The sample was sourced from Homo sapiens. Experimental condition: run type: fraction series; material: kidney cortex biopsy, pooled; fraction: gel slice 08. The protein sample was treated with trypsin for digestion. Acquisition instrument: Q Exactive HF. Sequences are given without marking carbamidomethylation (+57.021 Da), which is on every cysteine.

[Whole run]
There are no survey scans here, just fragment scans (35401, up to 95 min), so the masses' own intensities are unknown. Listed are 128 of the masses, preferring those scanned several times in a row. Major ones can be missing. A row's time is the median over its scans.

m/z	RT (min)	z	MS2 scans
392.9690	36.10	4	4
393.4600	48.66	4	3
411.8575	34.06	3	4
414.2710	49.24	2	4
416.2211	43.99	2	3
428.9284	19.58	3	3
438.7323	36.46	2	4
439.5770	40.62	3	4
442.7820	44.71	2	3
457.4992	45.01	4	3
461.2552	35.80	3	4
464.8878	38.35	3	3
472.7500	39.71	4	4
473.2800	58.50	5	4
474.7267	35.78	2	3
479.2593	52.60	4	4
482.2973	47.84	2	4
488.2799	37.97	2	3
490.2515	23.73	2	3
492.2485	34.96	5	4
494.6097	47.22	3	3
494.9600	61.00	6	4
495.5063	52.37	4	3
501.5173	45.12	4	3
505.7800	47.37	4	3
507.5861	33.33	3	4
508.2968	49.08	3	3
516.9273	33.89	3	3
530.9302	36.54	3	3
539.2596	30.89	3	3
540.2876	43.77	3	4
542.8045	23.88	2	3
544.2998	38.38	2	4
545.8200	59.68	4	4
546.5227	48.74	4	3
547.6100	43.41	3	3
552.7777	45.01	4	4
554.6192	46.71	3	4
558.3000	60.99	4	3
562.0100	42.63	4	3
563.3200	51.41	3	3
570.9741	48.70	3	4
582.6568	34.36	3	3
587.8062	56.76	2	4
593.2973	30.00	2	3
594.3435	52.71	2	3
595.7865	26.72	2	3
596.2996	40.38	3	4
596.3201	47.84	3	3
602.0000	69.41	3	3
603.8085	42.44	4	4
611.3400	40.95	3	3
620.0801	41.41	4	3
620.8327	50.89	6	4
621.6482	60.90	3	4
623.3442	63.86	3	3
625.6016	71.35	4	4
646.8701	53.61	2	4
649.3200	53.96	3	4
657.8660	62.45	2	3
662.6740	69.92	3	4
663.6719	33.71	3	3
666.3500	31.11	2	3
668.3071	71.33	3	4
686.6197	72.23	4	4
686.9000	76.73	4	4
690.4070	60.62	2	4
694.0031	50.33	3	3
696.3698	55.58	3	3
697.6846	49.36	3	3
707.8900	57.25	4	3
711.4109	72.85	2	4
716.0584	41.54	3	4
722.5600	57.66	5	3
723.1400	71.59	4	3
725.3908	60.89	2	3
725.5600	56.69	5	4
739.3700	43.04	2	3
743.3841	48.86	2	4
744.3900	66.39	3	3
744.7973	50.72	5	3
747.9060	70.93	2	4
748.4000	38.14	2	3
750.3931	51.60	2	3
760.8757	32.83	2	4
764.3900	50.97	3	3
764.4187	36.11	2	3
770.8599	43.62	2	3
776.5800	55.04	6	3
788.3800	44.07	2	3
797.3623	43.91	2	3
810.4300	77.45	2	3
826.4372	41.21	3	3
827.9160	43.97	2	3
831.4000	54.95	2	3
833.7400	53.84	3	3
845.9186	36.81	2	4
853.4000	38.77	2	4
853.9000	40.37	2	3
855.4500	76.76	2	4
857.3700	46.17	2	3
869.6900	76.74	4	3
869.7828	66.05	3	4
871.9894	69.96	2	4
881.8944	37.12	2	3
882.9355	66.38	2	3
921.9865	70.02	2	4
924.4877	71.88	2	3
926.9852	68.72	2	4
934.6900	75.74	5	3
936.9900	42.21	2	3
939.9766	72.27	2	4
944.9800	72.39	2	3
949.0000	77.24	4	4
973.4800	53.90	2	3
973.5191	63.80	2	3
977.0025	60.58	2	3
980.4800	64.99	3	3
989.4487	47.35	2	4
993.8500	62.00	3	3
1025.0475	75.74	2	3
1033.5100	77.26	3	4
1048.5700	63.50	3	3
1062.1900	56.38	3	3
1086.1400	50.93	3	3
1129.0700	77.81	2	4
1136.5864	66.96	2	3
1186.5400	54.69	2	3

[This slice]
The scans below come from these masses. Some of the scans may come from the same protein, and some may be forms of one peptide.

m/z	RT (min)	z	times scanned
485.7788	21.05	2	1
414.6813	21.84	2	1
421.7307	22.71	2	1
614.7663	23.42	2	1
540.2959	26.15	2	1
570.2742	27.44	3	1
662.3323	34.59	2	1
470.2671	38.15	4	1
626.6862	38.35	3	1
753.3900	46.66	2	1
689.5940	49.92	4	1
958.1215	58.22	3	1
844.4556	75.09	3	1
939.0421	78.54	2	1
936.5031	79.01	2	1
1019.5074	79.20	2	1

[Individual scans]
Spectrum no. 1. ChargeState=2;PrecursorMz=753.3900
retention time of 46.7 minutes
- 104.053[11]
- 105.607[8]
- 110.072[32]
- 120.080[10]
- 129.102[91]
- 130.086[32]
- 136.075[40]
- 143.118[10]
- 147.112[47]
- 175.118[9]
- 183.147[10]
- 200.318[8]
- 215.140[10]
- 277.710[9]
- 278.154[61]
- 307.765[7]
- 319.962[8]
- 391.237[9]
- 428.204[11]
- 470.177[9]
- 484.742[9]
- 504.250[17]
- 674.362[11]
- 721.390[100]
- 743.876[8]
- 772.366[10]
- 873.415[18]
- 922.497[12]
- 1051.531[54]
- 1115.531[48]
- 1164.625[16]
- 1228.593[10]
Peak labels:
m/z 147.11: y(1)
m/z 278.15: y(2)
m/z 391.24: y(3)
m/z 772.37: b(6)
m/z 873.42: b(7)
m/z 1115.53: b(9)
m/z 129.10: y(1)-H2O
m/z 130.09: y(1)-NH3
m/z 428.20: b(7)-H2O++
m/z 922.50: b(8)-CH4SO
m/z 484.74: b(8)-H2O++
m/z 1164.63: b(10)-CH4SO
m/z 721.39: p-CH4SO++
m/z 104.05: imm. M
Proposed peptide: RM(ox)PELETLEIMK - 90%

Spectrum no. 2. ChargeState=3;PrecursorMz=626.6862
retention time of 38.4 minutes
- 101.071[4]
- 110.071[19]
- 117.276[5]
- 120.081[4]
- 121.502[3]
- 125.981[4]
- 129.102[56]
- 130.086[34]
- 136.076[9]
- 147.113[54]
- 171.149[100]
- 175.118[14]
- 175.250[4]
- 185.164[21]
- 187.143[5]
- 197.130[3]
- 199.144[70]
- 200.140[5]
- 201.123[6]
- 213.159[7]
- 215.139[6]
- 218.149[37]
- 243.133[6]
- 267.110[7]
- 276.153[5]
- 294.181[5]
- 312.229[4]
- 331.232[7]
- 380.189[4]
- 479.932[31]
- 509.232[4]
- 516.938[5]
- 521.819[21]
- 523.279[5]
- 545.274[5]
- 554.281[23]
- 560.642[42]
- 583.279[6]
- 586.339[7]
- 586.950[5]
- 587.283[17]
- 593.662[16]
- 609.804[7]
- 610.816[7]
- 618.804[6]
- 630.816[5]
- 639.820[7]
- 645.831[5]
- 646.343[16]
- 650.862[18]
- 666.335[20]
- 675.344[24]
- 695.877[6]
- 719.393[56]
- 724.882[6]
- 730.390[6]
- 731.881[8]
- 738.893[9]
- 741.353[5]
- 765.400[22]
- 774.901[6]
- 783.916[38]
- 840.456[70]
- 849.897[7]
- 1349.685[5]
Peak labels:
m/z 147.11: y(1)
m/z 218.15: y(2)
m/z 331.23: y(3)
m/z 521.82: y(11)++
m/z 586.34: y(12)++
m/z 650.86: y(13)++
m/z 719.39: y(14)++
m/z 783.92: y(15)++
m/z 840.46: y(16)++
m/z 560.64: y(16)+++
m/z 593.66: y(17)+++
m/z 199.14: b(2)
m/z 312.23: b(3)
m/z 738.89: b(14)++
m/z 129.10: y(1)-H2O
m/z 130.09: y(1)-NH3
m/z 200.14: y(2)-H2O
m/z 201.12: y(2)-NH3
m/z 774.90: y(15)-H2O++
m/z 765.40: b(15)-H2O++
m/z 171.15: a(2)
m/z 185.16: int(VL-CO)
m/z 213.16: int(VL)
m/z 215.14: int(LE-CO)
m/z 243.13: int(LE)
m/z 267.11: int(EH)
m/z 380.19: int(LEH)
m/z 509.23: int(LEHE)
m/z 110.07: imm. H
Proposed peptide: VVLEHEEVRAGAVSALAK - 99%

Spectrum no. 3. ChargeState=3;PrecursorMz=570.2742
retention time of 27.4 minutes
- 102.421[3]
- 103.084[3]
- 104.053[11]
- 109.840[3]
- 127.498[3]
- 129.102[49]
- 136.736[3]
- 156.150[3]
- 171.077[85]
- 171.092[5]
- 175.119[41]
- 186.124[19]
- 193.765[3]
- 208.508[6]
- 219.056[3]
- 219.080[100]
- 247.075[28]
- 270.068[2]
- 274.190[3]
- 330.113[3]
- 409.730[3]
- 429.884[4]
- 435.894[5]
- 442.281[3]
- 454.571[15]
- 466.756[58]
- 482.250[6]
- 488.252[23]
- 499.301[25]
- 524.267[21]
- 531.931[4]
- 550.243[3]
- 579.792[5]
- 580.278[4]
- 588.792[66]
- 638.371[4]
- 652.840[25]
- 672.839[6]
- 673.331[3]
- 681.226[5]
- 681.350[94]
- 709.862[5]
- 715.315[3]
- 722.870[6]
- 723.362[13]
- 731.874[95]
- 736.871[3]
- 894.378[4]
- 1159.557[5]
Peak labels:
m/z 175.12: y(1)
m/z 274.19: y(2)
m/z 442.28: y(4)
m/z 499.30: y(5)
m/z 409.73: y(7)++
m/z 466.76: y(8)++
m/z 524.27: y(9)++
m/z 588.79: y(10)++
m/z 652.84: y(11)++
m/z 681.35: y(12)++
m/z 454.57: y(12)+++
m/z 731.87: y(13)++
m/z 488.25: y(13)+++
m/z 531.93: y(14)+++
m/z 247.08: b(2)
m/z 638.37: y(6)-NH3
m/z 1159.56: y(10)-NH3
m/z 579.79: y(10)-H2O++
m/z 580.28: y(10)-NH3++
m/z 672.84: y(12)-NH3++
m/z 722.87: y(13)-H2O++
m/z 723.36: y(13)-NH3++
m/z 330.11: b(3)-H2O
m/z 219.08: a(2)
m/z 186.12: int(GK)
m/z 104.05: imm. M
Proposed peptide: DMTGKEDNYRGPAVR - 99%

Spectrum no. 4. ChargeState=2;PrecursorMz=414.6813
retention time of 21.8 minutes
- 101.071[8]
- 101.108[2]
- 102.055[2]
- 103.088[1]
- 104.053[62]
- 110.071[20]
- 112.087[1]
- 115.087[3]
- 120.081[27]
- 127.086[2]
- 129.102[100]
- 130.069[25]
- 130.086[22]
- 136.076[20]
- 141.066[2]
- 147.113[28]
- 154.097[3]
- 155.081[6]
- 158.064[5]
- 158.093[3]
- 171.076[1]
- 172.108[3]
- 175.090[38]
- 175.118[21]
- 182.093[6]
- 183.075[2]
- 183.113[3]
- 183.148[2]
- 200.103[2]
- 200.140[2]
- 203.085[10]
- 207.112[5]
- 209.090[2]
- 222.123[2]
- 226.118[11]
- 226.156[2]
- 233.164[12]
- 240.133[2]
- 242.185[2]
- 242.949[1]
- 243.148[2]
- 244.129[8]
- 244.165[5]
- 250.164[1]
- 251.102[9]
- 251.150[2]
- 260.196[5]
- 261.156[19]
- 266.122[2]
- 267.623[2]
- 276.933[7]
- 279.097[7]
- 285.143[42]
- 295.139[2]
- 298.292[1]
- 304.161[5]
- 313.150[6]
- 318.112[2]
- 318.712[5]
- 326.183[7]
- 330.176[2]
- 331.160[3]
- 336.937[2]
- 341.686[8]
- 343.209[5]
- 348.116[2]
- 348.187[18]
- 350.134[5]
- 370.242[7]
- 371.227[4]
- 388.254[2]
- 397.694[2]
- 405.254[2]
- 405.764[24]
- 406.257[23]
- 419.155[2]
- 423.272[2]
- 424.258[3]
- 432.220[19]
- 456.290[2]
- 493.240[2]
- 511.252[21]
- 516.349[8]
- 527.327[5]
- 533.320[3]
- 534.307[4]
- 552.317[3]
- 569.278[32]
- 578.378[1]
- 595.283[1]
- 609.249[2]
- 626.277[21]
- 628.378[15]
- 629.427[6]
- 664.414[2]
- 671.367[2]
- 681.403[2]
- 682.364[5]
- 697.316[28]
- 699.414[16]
Peak labels:
m/z 147.11: y(1)
m/z 261.16: y(2)
m/z 348.19: y(3)
m/z 511.25: y(4)
m/z 626.28: y(5)
m/z 697.32: y(6)
m/z 203.09: b(2)
m/z 318.11: b(3)
m/z 129.10: y(1)-H2O
m/z 130.09: y(1)-NH3
m/z 244.13: y(2)-NH3
m/z 330.18: y(3)-H2O
m/z 331.16: y(3)-NH3
m/z 493.24: y(4)-H2O
m/z 609.25: y(5)-NH3
m/z 175.09: a(2)
m/z 350.13: int(ADY)
m/z 101.11: imm. K
m/z 104.05: imm. M
m/z 136.08: imm. Y
Proposed peptide: MADYSNK - 99%

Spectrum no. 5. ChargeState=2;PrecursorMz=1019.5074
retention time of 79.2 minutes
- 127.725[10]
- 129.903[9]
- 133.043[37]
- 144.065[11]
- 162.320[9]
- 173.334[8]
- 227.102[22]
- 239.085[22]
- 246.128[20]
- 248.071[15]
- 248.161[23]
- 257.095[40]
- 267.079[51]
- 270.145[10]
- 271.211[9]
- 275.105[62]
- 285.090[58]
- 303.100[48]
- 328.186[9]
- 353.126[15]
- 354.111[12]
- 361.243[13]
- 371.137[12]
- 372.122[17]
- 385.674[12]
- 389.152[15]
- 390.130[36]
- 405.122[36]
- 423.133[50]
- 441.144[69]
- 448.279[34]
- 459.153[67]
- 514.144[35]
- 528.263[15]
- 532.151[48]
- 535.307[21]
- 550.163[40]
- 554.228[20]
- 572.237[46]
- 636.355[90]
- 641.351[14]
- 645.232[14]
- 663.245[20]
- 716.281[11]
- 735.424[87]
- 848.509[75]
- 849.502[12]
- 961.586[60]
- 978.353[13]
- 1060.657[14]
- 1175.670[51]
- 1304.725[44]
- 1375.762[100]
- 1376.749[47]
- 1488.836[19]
Peak labels:
m/z 248.16: y(2)
m/z 361.24: y(3)
m/z 448.28: y(4)
m/z 535.31: y(5)
m/z 636.36: y(6)
m/z 735.42: y(7)
m/z 848.51: y(8)
m/z 961.59: y(9)
m/z 1060.66: y(10)
m/z 1175.67: y(11)
m/z 1304.73: y(12)
m/z 1375.76: y(13)
m/z 1488.84: y(14)
m/z 303.10: b(2)
m/z 390.13: b(3)
m/z 550.16: b(4)
m/z 663.25: b(5)
m/z 978.35: b(8)
m/z 285.09: b(2)-H2O
m/z 372.12: b(3)-H2O
m/z 532.15: b(4)-H2O
m/z 645.23: b(5)-H2O
m/z 716.28: b(6)-H2O
m/z 144.07: a(1)
m/z 275.11: a(2)
m/z 248.07: int(SC)
m/z 328.19: int(DVI)
m/z 133.04: imm. C(cam)
Proposed peptide: (ac)-EMSCIAEDVIIVTSSLTK - 85%

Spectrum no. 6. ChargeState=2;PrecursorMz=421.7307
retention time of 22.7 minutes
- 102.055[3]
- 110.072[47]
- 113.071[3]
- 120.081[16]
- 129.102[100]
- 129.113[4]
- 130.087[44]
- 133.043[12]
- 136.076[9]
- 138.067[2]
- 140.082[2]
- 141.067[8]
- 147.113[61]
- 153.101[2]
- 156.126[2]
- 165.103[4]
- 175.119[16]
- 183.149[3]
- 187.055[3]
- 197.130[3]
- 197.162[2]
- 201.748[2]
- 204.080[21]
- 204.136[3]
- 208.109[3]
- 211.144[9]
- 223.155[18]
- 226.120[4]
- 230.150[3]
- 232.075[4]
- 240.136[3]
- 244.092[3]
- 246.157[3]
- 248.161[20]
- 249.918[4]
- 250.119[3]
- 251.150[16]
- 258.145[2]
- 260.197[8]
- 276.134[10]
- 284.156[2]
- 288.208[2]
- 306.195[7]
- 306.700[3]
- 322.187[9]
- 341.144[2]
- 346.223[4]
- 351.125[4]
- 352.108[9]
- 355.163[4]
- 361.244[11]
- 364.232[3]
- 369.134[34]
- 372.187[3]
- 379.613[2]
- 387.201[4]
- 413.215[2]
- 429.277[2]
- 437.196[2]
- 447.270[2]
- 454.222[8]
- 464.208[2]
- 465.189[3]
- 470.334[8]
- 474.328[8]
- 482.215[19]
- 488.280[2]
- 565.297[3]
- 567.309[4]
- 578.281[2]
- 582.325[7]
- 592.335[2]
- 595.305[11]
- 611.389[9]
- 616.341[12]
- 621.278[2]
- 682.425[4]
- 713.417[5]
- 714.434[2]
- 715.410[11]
Peak labels:
m/z 147.11: y(1)
m/z 248.16: y(2)
m/z 361.24: y(3)
m/z 474.33: y(4)
m/z 611.39: y(5)
m/z 306.20: y(5)++
m/z 682.43: y(6)
m/z 232.08: b(2)
m/z 369.13: b(3)
m/z 482.22: b(4)
m/z 595.31: b(5)
m/z 129.10: y(1)-H2O
m/z 130.09: y(1)-NH3
m/z 230.15: y(2)-H2O
m/z 351.13: b(3)-H2O
m/z 464.21: b(4)-H2O
m/z 133.04: a(1)
m/z 204.08: a(2)
m/z 454.22: a(4)
m/z 567.31: a(5)
m/z 413.22: p-NH3++
m/z 223.16: int(HI-CO)
m/z 251.15: int(HI)
m/z 322.19: int(AHI)
m/z 364.23: int(HIL)
m/z 110.07: imm. H
Proposed peptide: CAHILTK - 99%

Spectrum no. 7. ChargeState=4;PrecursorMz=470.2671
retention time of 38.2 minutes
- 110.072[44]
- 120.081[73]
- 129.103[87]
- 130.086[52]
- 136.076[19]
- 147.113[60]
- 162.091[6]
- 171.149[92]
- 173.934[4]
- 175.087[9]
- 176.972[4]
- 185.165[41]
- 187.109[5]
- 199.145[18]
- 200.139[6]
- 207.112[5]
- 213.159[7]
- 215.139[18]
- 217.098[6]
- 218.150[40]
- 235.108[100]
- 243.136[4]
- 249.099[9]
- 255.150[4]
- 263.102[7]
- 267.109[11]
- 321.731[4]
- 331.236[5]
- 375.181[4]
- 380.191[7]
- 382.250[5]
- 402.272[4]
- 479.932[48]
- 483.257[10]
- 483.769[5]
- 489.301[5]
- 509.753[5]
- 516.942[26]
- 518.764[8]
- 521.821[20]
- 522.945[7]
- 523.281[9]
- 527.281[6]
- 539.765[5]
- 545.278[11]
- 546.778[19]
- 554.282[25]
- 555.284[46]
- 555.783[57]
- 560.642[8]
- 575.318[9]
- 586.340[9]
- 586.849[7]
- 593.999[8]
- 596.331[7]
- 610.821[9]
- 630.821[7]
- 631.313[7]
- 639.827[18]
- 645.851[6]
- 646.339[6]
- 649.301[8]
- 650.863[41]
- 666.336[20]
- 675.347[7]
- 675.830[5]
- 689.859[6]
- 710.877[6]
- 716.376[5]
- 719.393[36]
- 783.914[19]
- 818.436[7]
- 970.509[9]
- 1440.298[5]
Same neutral mass as scan 2, at another charge and at about the same time. Shared peaks include scan 2's y(2), y(3), y(11)++, y(12)++, y(13)++, y(14)++, y(15)++ and y(16)+++.
Peak labels:
m/z 147.11: y(1)
m/z 218.15: y(2)
m/z 331.24: y(3)
m/z 402.27: y(4)
m/z 489.30: y(5)
m/z 521.82: y(11)++
m/z 586.34: y(12)++
m/z 650.86: y(13)++
m/z 719.39: y(14)++
m/z 479.93: y(14)+++
m/z 783.91: y(15)++
m/z 522.95: y(15)+++
m/z 560.64: y(16)+++
m/z 199.15: b(2)
m/z 645.85: b(12)++
m/z 129.10: y(1)-H2O
m/z 130.09: y(1)-NH3
m/z 200.14: y(2)-H2O
m/z 710.88: y(14)-NH3++
m/z 171.15: a(2)
m/z 380.19: int(LEH)
m/z 110.07: imm. H
m/z 523.28: y(15)+++ isotope
Proposed peptide: VVLEHEEVRAGAVSALAK - 99%

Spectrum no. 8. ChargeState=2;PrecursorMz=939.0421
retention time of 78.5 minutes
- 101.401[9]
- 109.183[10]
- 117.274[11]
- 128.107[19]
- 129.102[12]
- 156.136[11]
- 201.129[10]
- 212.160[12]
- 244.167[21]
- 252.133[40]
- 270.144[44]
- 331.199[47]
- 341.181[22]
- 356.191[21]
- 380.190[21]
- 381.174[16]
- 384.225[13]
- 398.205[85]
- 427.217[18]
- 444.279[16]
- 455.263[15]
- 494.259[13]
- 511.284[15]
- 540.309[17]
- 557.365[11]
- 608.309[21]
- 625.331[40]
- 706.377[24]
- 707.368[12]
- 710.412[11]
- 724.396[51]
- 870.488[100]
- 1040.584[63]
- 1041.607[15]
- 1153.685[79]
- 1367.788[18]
Peak labels:
m/z 244.17: y(2)
m/z 331.20: y(3)
m/z 444.28: y(4)
m/z 557.37: y(5)
m/z 870.49: y(8)
m/z 1040.58: y(10)
m/z 1153.69: y(11)
m/z 270.14: b(2)
m/z 341.18: b(3)
m/z 398.21: b(4)
m/z 511.28: b(5)
m/z 625.33: b(6)
m/z 724.40: b(7)
m/z 129.10: y(1)-H2O
m/z 252.13: b(2)-H2O
m/z 380.19: b(4)-H2O
m/z 381.17: b(4)-NH3
m/z 494.26: b(5)-NH3
m/z 608.31: b(6)-NH3
m/z 706.38: b(7)-H2O
m/z 707.37: b(7)-NH3
m/z 128.11: a(1)
m/z 356.19: int(NAGL)
m/z 384.23: int(GLNV)
m/z 427.22: int(IPSE)
Proposed peptide: (ac)-INAGLNVIGIPSEIISPK - 65%

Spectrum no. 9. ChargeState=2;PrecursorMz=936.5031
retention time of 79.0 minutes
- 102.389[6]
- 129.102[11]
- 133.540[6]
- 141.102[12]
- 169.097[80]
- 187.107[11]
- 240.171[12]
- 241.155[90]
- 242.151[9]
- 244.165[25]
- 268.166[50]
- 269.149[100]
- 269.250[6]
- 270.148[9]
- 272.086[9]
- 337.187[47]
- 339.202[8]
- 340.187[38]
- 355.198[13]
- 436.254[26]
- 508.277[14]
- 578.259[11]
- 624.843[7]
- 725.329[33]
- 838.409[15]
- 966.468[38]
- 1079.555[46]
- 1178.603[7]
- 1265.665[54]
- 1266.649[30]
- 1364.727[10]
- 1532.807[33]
Peak labels:
m/z 244.17: y(2)
m/z 578.26: y(5)
m/z 725.33: y(6)
m/z 838.41: y(7)
m/z 966.47: y(8)
m/z 1079.56: y(9)
m/z 1265.67: y(11)
m/z 1364.73: y(12)
m/z 1532.81: y(14)
m/z 269.15: b(2)
m/z 340.19: b(3)
m/z 508.28: b(5)
m/z 129.10: y(1)-H2O
m/z 241.16: a(2)
m/z 141.10: int(AP-CO)
m/z 169.10: int(AP)
m/z 187.11: int(VS)
m/z 242.15: int(LQ)
m/z 268.17: int(PAV)
m/z 339.20: int(APAV)
m/z 355.20: int(PAVS)
Proposed peptide: (+26)-ELAPAVSVLQLFCSSPK - 90%

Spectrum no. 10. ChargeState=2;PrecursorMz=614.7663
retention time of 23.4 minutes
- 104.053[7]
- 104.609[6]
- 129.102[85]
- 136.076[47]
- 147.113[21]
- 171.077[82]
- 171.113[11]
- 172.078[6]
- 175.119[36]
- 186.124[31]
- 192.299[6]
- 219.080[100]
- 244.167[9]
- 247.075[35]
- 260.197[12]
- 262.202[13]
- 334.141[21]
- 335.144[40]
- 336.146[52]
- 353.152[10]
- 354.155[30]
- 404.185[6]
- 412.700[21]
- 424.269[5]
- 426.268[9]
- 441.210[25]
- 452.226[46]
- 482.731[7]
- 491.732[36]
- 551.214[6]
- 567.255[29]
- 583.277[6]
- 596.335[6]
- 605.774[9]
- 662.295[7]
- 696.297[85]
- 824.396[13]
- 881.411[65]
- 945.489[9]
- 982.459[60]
Compared with scan 3, this peptide measures about 480.28 Da lighter. The peaks in common include that scan's b(2) and y(1). Moved by the same mass, divided by the ion's charge: that scan's y(11)++ to 412.70 (y(6)++ here), y(12)++ to 441.21 (y(7)++ here), y(13)++ to 491.73 (y(8)++ here).
Peak labels:
m/z 175.12: y(1)
m/z 452.23: y(3)
m/z 567.26: y(4)
m/z 696.30: y(5)
m/z 824.40: y(6)
m/z 412.70: y(6)++
m/z 881.41: y(7)
m/z 441.21: y(7)++
m/z 982.46: y(8)
m/z 491.73: y(8)++
m/z 247.08: b(2)
m/z 404.19: y(6)-NH3++
m/z 482.73: y(8)-H2O++
m/z 219.08: a(2)
m/z 186.12: int(GK)
m/z 104.05: imm. M
m/z 136.08: imm. Y
Proposed peptide: DMTGKEDNYR - 99%

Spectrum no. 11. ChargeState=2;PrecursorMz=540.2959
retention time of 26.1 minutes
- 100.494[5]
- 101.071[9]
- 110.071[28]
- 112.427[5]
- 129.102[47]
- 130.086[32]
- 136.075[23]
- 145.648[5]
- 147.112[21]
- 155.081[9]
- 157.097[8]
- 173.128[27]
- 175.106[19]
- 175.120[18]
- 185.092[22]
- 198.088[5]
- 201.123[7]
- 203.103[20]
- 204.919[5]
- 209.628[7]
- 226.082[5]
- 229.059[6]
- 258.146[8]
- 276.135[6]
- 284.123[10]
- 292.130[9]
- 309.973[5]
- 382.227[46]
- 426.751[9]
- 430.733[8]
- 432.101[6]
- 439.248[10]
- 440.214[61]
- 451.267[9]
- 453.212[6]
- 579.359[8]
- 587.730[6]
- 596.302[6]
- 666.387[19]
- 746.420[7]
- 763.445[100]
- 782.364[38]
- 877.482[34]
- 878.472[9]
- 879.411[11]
Peak labels:
m/z 175.12: y(1)
m/z 451.27: y(3)
m/z 579.36: y(4)
m/z 666.39: y(5)
m/z 763.45: y(6)
m/z 382.23: y(6)++
m/z 877.48: y(7)
m/z 439.25: y(7)++
m/z 203.10: b(2)
m/z 746.42: y(6)-NH3
m/z 430.73: y(7)-NH3++
m/z 185.09: b(2)-H2O
m/z 175.11: a(2)
m/z 136.08: imm. Y
Proposed peptide: TTNPSKYIR - 99%

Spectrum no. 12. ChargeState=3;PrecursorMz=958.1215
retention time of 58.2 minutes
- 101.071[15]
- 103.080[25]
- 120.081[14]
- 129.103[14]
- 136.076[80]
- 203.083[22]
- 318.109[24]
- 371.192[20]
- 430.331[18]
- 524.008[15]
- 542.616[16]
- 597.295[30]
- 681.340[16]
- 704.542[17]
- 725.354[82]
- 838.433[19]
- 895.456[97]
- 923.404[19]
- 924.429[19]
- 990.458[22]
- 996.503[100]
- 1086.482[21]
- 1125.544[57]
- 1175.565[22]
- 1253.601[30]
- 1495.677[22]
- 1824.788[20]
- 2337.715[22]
Peak labels:
m/z 597.30: y(5)
m/z 725.35: y(6)
m/z 838.43: y(7)
m/z 895.46: y(8)
m/z 996.50: y(9)
m/z 1125.54: y(10)
m/z 1253.60: y(11)
m/z 203.08: b(2)
m/z 318.11: b(3)
m/z 1086.48: b(9)
m/z 371.19: int(QLE)
m/z 101.07: imm. Q
m/z 136.08: imm. Y
Proposed peptide: MADYSNKLYYQLEQETGIQTGYTR - 90%

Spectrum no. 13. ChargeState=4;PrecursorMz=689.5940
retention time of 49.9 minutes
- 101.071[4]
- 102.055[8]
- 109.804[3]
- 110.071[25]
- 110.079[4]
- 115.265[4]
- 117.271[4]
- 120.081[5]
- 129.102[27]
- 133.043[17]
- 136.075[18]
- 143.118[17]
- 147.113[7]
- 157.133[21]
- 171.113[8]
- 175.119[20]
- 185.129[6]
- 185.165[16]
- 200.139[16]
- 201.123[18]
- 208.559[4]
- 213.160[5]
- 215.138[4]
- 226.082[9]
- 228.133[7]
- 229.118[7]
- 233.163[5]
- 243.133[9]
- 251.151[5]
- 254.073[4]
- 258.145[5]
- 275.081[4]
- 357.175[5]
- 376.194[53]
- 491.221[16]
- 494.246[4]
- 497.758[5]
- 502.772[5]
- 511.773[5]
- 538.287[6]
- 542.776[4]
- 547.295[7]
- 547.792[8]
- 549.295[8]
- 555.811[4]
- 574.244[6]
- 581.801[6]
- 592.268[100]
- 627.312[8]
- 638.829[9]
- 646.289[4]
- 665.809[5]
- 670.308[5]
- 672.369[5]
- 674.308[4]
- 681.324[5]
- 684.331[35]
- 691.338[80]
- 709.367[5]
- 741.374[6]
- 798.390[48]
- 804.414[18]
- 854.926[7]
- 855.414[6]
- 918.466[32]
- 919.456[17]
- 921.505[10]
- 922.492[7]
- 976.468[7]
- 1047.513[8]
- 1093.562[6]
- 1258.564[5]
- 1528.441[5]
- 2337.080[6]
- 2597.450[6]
Peak labels:
m/z 175.12: y(1)
m/z 376.19: y(3)
m/z 491.22: y(4)
m/z 592.27: y(5)
m/z 691.34: y(6)
m/z 804.41: y(7)
m/z 918.47: y(8)
m/z 1047.51: y(9)
m/z 171.11: b(2)
m/z 921.51: b(9)
m/z 511.77: b(10)++
m/z 1093.56: b(11)
m/z 547.30: b(11)++
m/z 627.31: b(12)++
m/z 684.33: b(13)++
m/z 494.25: b(14)+++
m/z 798.39: b(15)++
m/z 854.93: b(16)++
m/z 919.46: b(17)++
m/z 976.47: b(18)++
m/z 674.31: y(6)-NH3
m/z 549.30: b(5)-H2O
m/z 502.77: b(10)-H2O++
m/z 538.29: b(11)-H2O++
m/z 143.12: a(2)
m/z 185.17: int(LV-CO)
m/z 200.14: int(NL-CO)
m/z 201.12: int(VT)
m/z 213.16: int(LV)
m/z 215.14: int(LE-CO)
m/z 228.13: int(NL)
m/z 229.12: int(LD)
m/z 243.13: int(LE)
m/z 258.15: int(SAV)
m/z 275.08: int(CN)
m/z 357.18: int(LEN)
m/z 102.06: imm. E
m/z 110.07: imm. H
m/z 133.04: imm. C(cam)
m/z 547.79: b(11)++ isotope
Proposed peptide: VAMKHPSAVTACNLDLENLVTDSNR - 99%

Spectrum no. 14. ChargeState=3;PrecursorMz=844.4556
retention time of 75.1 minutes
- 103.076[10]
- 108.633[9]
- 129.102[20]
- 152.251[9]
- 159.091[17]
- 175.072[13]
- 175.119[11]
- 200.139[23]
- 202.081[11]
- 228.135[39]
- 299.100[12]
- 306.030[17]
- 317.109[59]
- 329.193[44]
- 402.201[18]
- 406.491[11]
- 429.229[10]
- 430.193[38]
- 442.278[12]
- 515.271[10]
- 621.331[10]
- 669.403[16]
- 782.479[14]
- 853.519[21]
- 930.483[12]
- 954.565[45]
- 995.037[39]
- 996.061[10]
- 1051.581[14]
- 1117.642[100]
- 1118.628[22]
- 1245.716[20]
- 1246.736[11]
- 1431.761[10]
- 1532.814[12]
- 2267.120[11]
Peak labels:
m/z 175.12: y(1)
m/z 329.19: y(3)
m/z 442.28: y(4)
m/z 669.40: y(6)
m/z 782.48: y(7)
m/z 853.52: y(8)
m/z 954.57: y(9)
m/z 1117.64: y(10)
m/z 1245.72: y(11)
m/z 995.04: y(17)++
m/z 1051.58: y(18)++
m/z 317.11: b(3)
m/z 430.19: b(4)
m/z 299.10: b(3)-H2O
m/z 175.07: a(2)
m/z 402.20: a(4)
m/z 200.14: int(NL-CO)
m/z 202.08: int(SN)
m/z 228.14: int(NL)
m/z 159.09: imm. W
Proposed peptide: DSNLLLEDVTWKYTALNLIGPR - 99%

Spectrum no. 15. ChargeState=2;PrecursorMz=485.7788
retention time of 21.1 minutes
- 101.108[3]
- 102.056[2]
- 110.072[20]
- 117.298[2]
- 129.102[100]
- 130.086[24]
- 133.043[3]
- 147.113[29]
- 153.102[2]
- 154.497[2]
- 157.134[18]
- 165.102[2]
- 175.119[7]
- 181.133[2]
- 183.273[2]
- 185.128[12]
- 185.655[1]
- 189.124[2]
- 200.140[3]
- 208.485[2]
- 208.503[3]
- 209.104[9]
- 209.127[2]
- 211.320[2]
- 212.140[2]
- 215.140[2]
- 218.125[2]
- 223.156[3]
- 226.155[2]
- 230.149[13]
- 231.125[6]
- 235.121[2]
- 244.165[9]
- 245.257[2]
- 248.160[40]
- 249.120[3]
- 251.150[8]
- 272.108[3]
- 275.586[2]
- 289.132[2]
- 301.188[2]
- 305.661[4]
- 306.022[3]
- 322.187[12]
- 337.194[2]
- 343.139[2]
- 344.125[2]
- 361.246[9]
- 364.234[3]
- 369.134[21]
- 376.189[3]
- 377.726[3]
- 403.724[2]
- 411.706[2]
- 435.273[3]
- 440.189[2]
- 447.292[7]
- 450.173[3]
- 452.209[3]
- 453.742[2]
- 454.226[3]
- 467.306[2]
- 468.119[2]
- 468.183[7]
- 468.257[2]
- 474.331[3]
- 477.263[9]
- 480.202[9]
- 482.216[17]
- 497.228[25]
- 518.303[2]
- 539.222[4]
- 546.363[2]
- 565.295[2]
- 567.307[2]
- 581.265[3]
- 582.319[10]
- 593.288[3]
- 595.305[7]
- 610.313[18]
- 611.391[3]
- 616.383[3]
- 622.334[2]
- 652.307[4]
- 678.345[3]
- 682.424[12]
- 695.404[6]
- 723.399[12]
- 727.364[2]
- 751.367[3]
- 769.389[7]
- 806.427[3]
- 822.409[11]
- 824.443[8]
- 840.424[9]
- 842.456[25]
Against scan 6, the neutral mass is about 128.10 Da heavier. The peaks in common include scan 6's y(1), y(2), y(3), y(4), y(5) and y(6). Moved by the same mass: that scan's b(3) to 497.23 (b(4) here), b(4) to 610.31 (b(5) here), b(5) to 723.40 (b(6) here).
Peak labels:
m/z 147.11: y(1)
m/z 248.16: y(2)
m/z 361.25: y(3)
m/z 474.33: y(4)
m/z 611.39: y(5)
m/z 682.42: y(6)
m/z 842.46: y(7)
m/z 289.13: b(2)
m/z 497.23: b(4)
m/z 249.12: b(4)++
m/z 610.31: b(5)
m/z 305.66: b(5)++
m/z 723.40: b(6)
m/z 824.44: b(7)
m/z 129.10: y(1)-H2O
m/z 130.09: y(1)-NH3
m/z 230.15: y(2)-H2O
m/z 272.11: b(2)-NH3
m/z 343.14: b(3)-NH3
m/z 480.20: b(4)-NH3
m/z 593.29: b(5)-NH3
m/z 806.43: b(7)-H2O
m/z 403.72: b(7)-H2O++
m/z 101.11: a(1)
m/z 582.32: a(5)
m/z 695.40: a(6)
m/z 477.26: p-NH3++
m/z 209.10: int(AH)
m/z 215.14: int(LT)
m/z 223.16: int(HI-CO)
m/z 251.15: int(HI)
m/z 322.19: int(AHI)
m/z 364.23: int(HIL)
m/z 369.13: int(CAH)
m/z 435.27: int(AHIL)
m/z 482.22: int(CAHI)
m/z 110.07: imm. H
m/z 133.04: imm. C(cam)
Proposed peptide: KCAHILTK - 99%

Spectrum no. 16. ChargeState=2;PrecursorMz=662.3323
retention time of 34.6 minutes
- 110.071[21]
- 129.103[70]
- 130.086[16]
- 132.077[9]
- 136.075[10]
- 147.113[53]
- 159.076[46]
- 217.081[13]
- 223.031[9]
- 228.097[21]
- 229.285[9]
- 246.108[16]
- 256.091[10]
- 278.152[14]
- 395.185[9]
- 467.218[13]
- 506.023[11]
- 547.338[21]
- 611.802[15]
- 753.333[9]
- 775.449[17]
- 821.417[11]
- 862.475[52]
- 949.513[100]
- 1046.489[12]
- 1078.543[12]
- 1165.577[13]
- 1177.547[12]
Peak labels:
m/z 147.11: y(1)
m/z 278.15: y(2)
m/z 547.34: y(4)
m/z 775.45: y(6)
m/z 862.48: y(7)
m/z 949.51: y(8)
m/z 1078.54: y(9)
m/z 1165.58: y(10)
m/z 611.80: y(11)++
m/z 159.08: b(2)
m/z 246.11: b(3)
m/z 467.22: b(9)++
m/z 1177.55: b(11)
m/z 129.10: y(1)-H2O
m/z 130.09: y(1)-NH3
m/z 228.10: b(3)-H2O
m/z 217.08: int(SE)
Proposed peptide: TGSESSIDRLMK - 99%

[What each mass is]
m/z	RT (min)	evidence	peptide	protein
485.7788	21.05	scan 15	KCAHILTK	COPG1
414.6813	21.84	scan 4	MADYSNK	PDPR
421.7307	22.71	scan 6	CAHILTK	COPG1
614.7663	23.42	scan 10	DMTGKEDNYR	COPG1
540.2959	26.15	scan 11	TTNPSKYIR	COPG1
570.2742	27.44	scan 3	DMTGKEDNYRGPAVR	COPG1
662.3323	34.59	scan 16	TGSESSIDRLMK	COPG1
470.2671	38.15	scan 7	VVLEHEEVRAGAVSALAK	COPG1
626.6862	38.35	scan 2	VVLEHEEVRAGAVSALAK	COPG1
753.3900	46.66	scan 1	RM(ox)PELETLEIMK	PDPR
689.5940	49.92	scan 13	VAMKHPSAVTACNLDLENLVTDSNR	COPG1
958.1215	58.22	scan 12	MADYSNKLYYQLEQETGIQTGYTR	PDPR
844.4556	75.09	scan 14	DSNLLLEDVTWKYTALNLIGPR	PDPR
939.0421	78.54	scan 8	(ac)-INAGLNVIGIPSEIISPK (uncertain)	PDPR, if the peptide is right
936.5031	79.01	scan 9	(+26)-ELAPAVSVLQLFCSSPK	COPG1 (or a close relative)
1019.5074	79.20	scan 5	(ac)-EMSCIAEDVIIVTSSLTK	COPG1

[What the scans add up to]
- Scans 1, 4, 12 and 14: 4 peptides of Pyruvate dehydrogenase phosphatase regulatory subunit, mitochondrial (PDPR, Q8NCN5). These scans cover residues 101-124, 342-353 and 609-630 of its 879 residues. Scan 8 may belong here too.
- Scans 2, 3, 5, 6, 7, 9, 10, 11, 13, 15 and 16: 10 peptides of Coatomer subunit gamma-1 (COPG1, Q9Y678). These scans cover residues 43-50, 94-126, 284-300, 314-338, 351-362, 466-474 and 480-497 of its 874 residues. 1 of the peptides could also come from a close relative.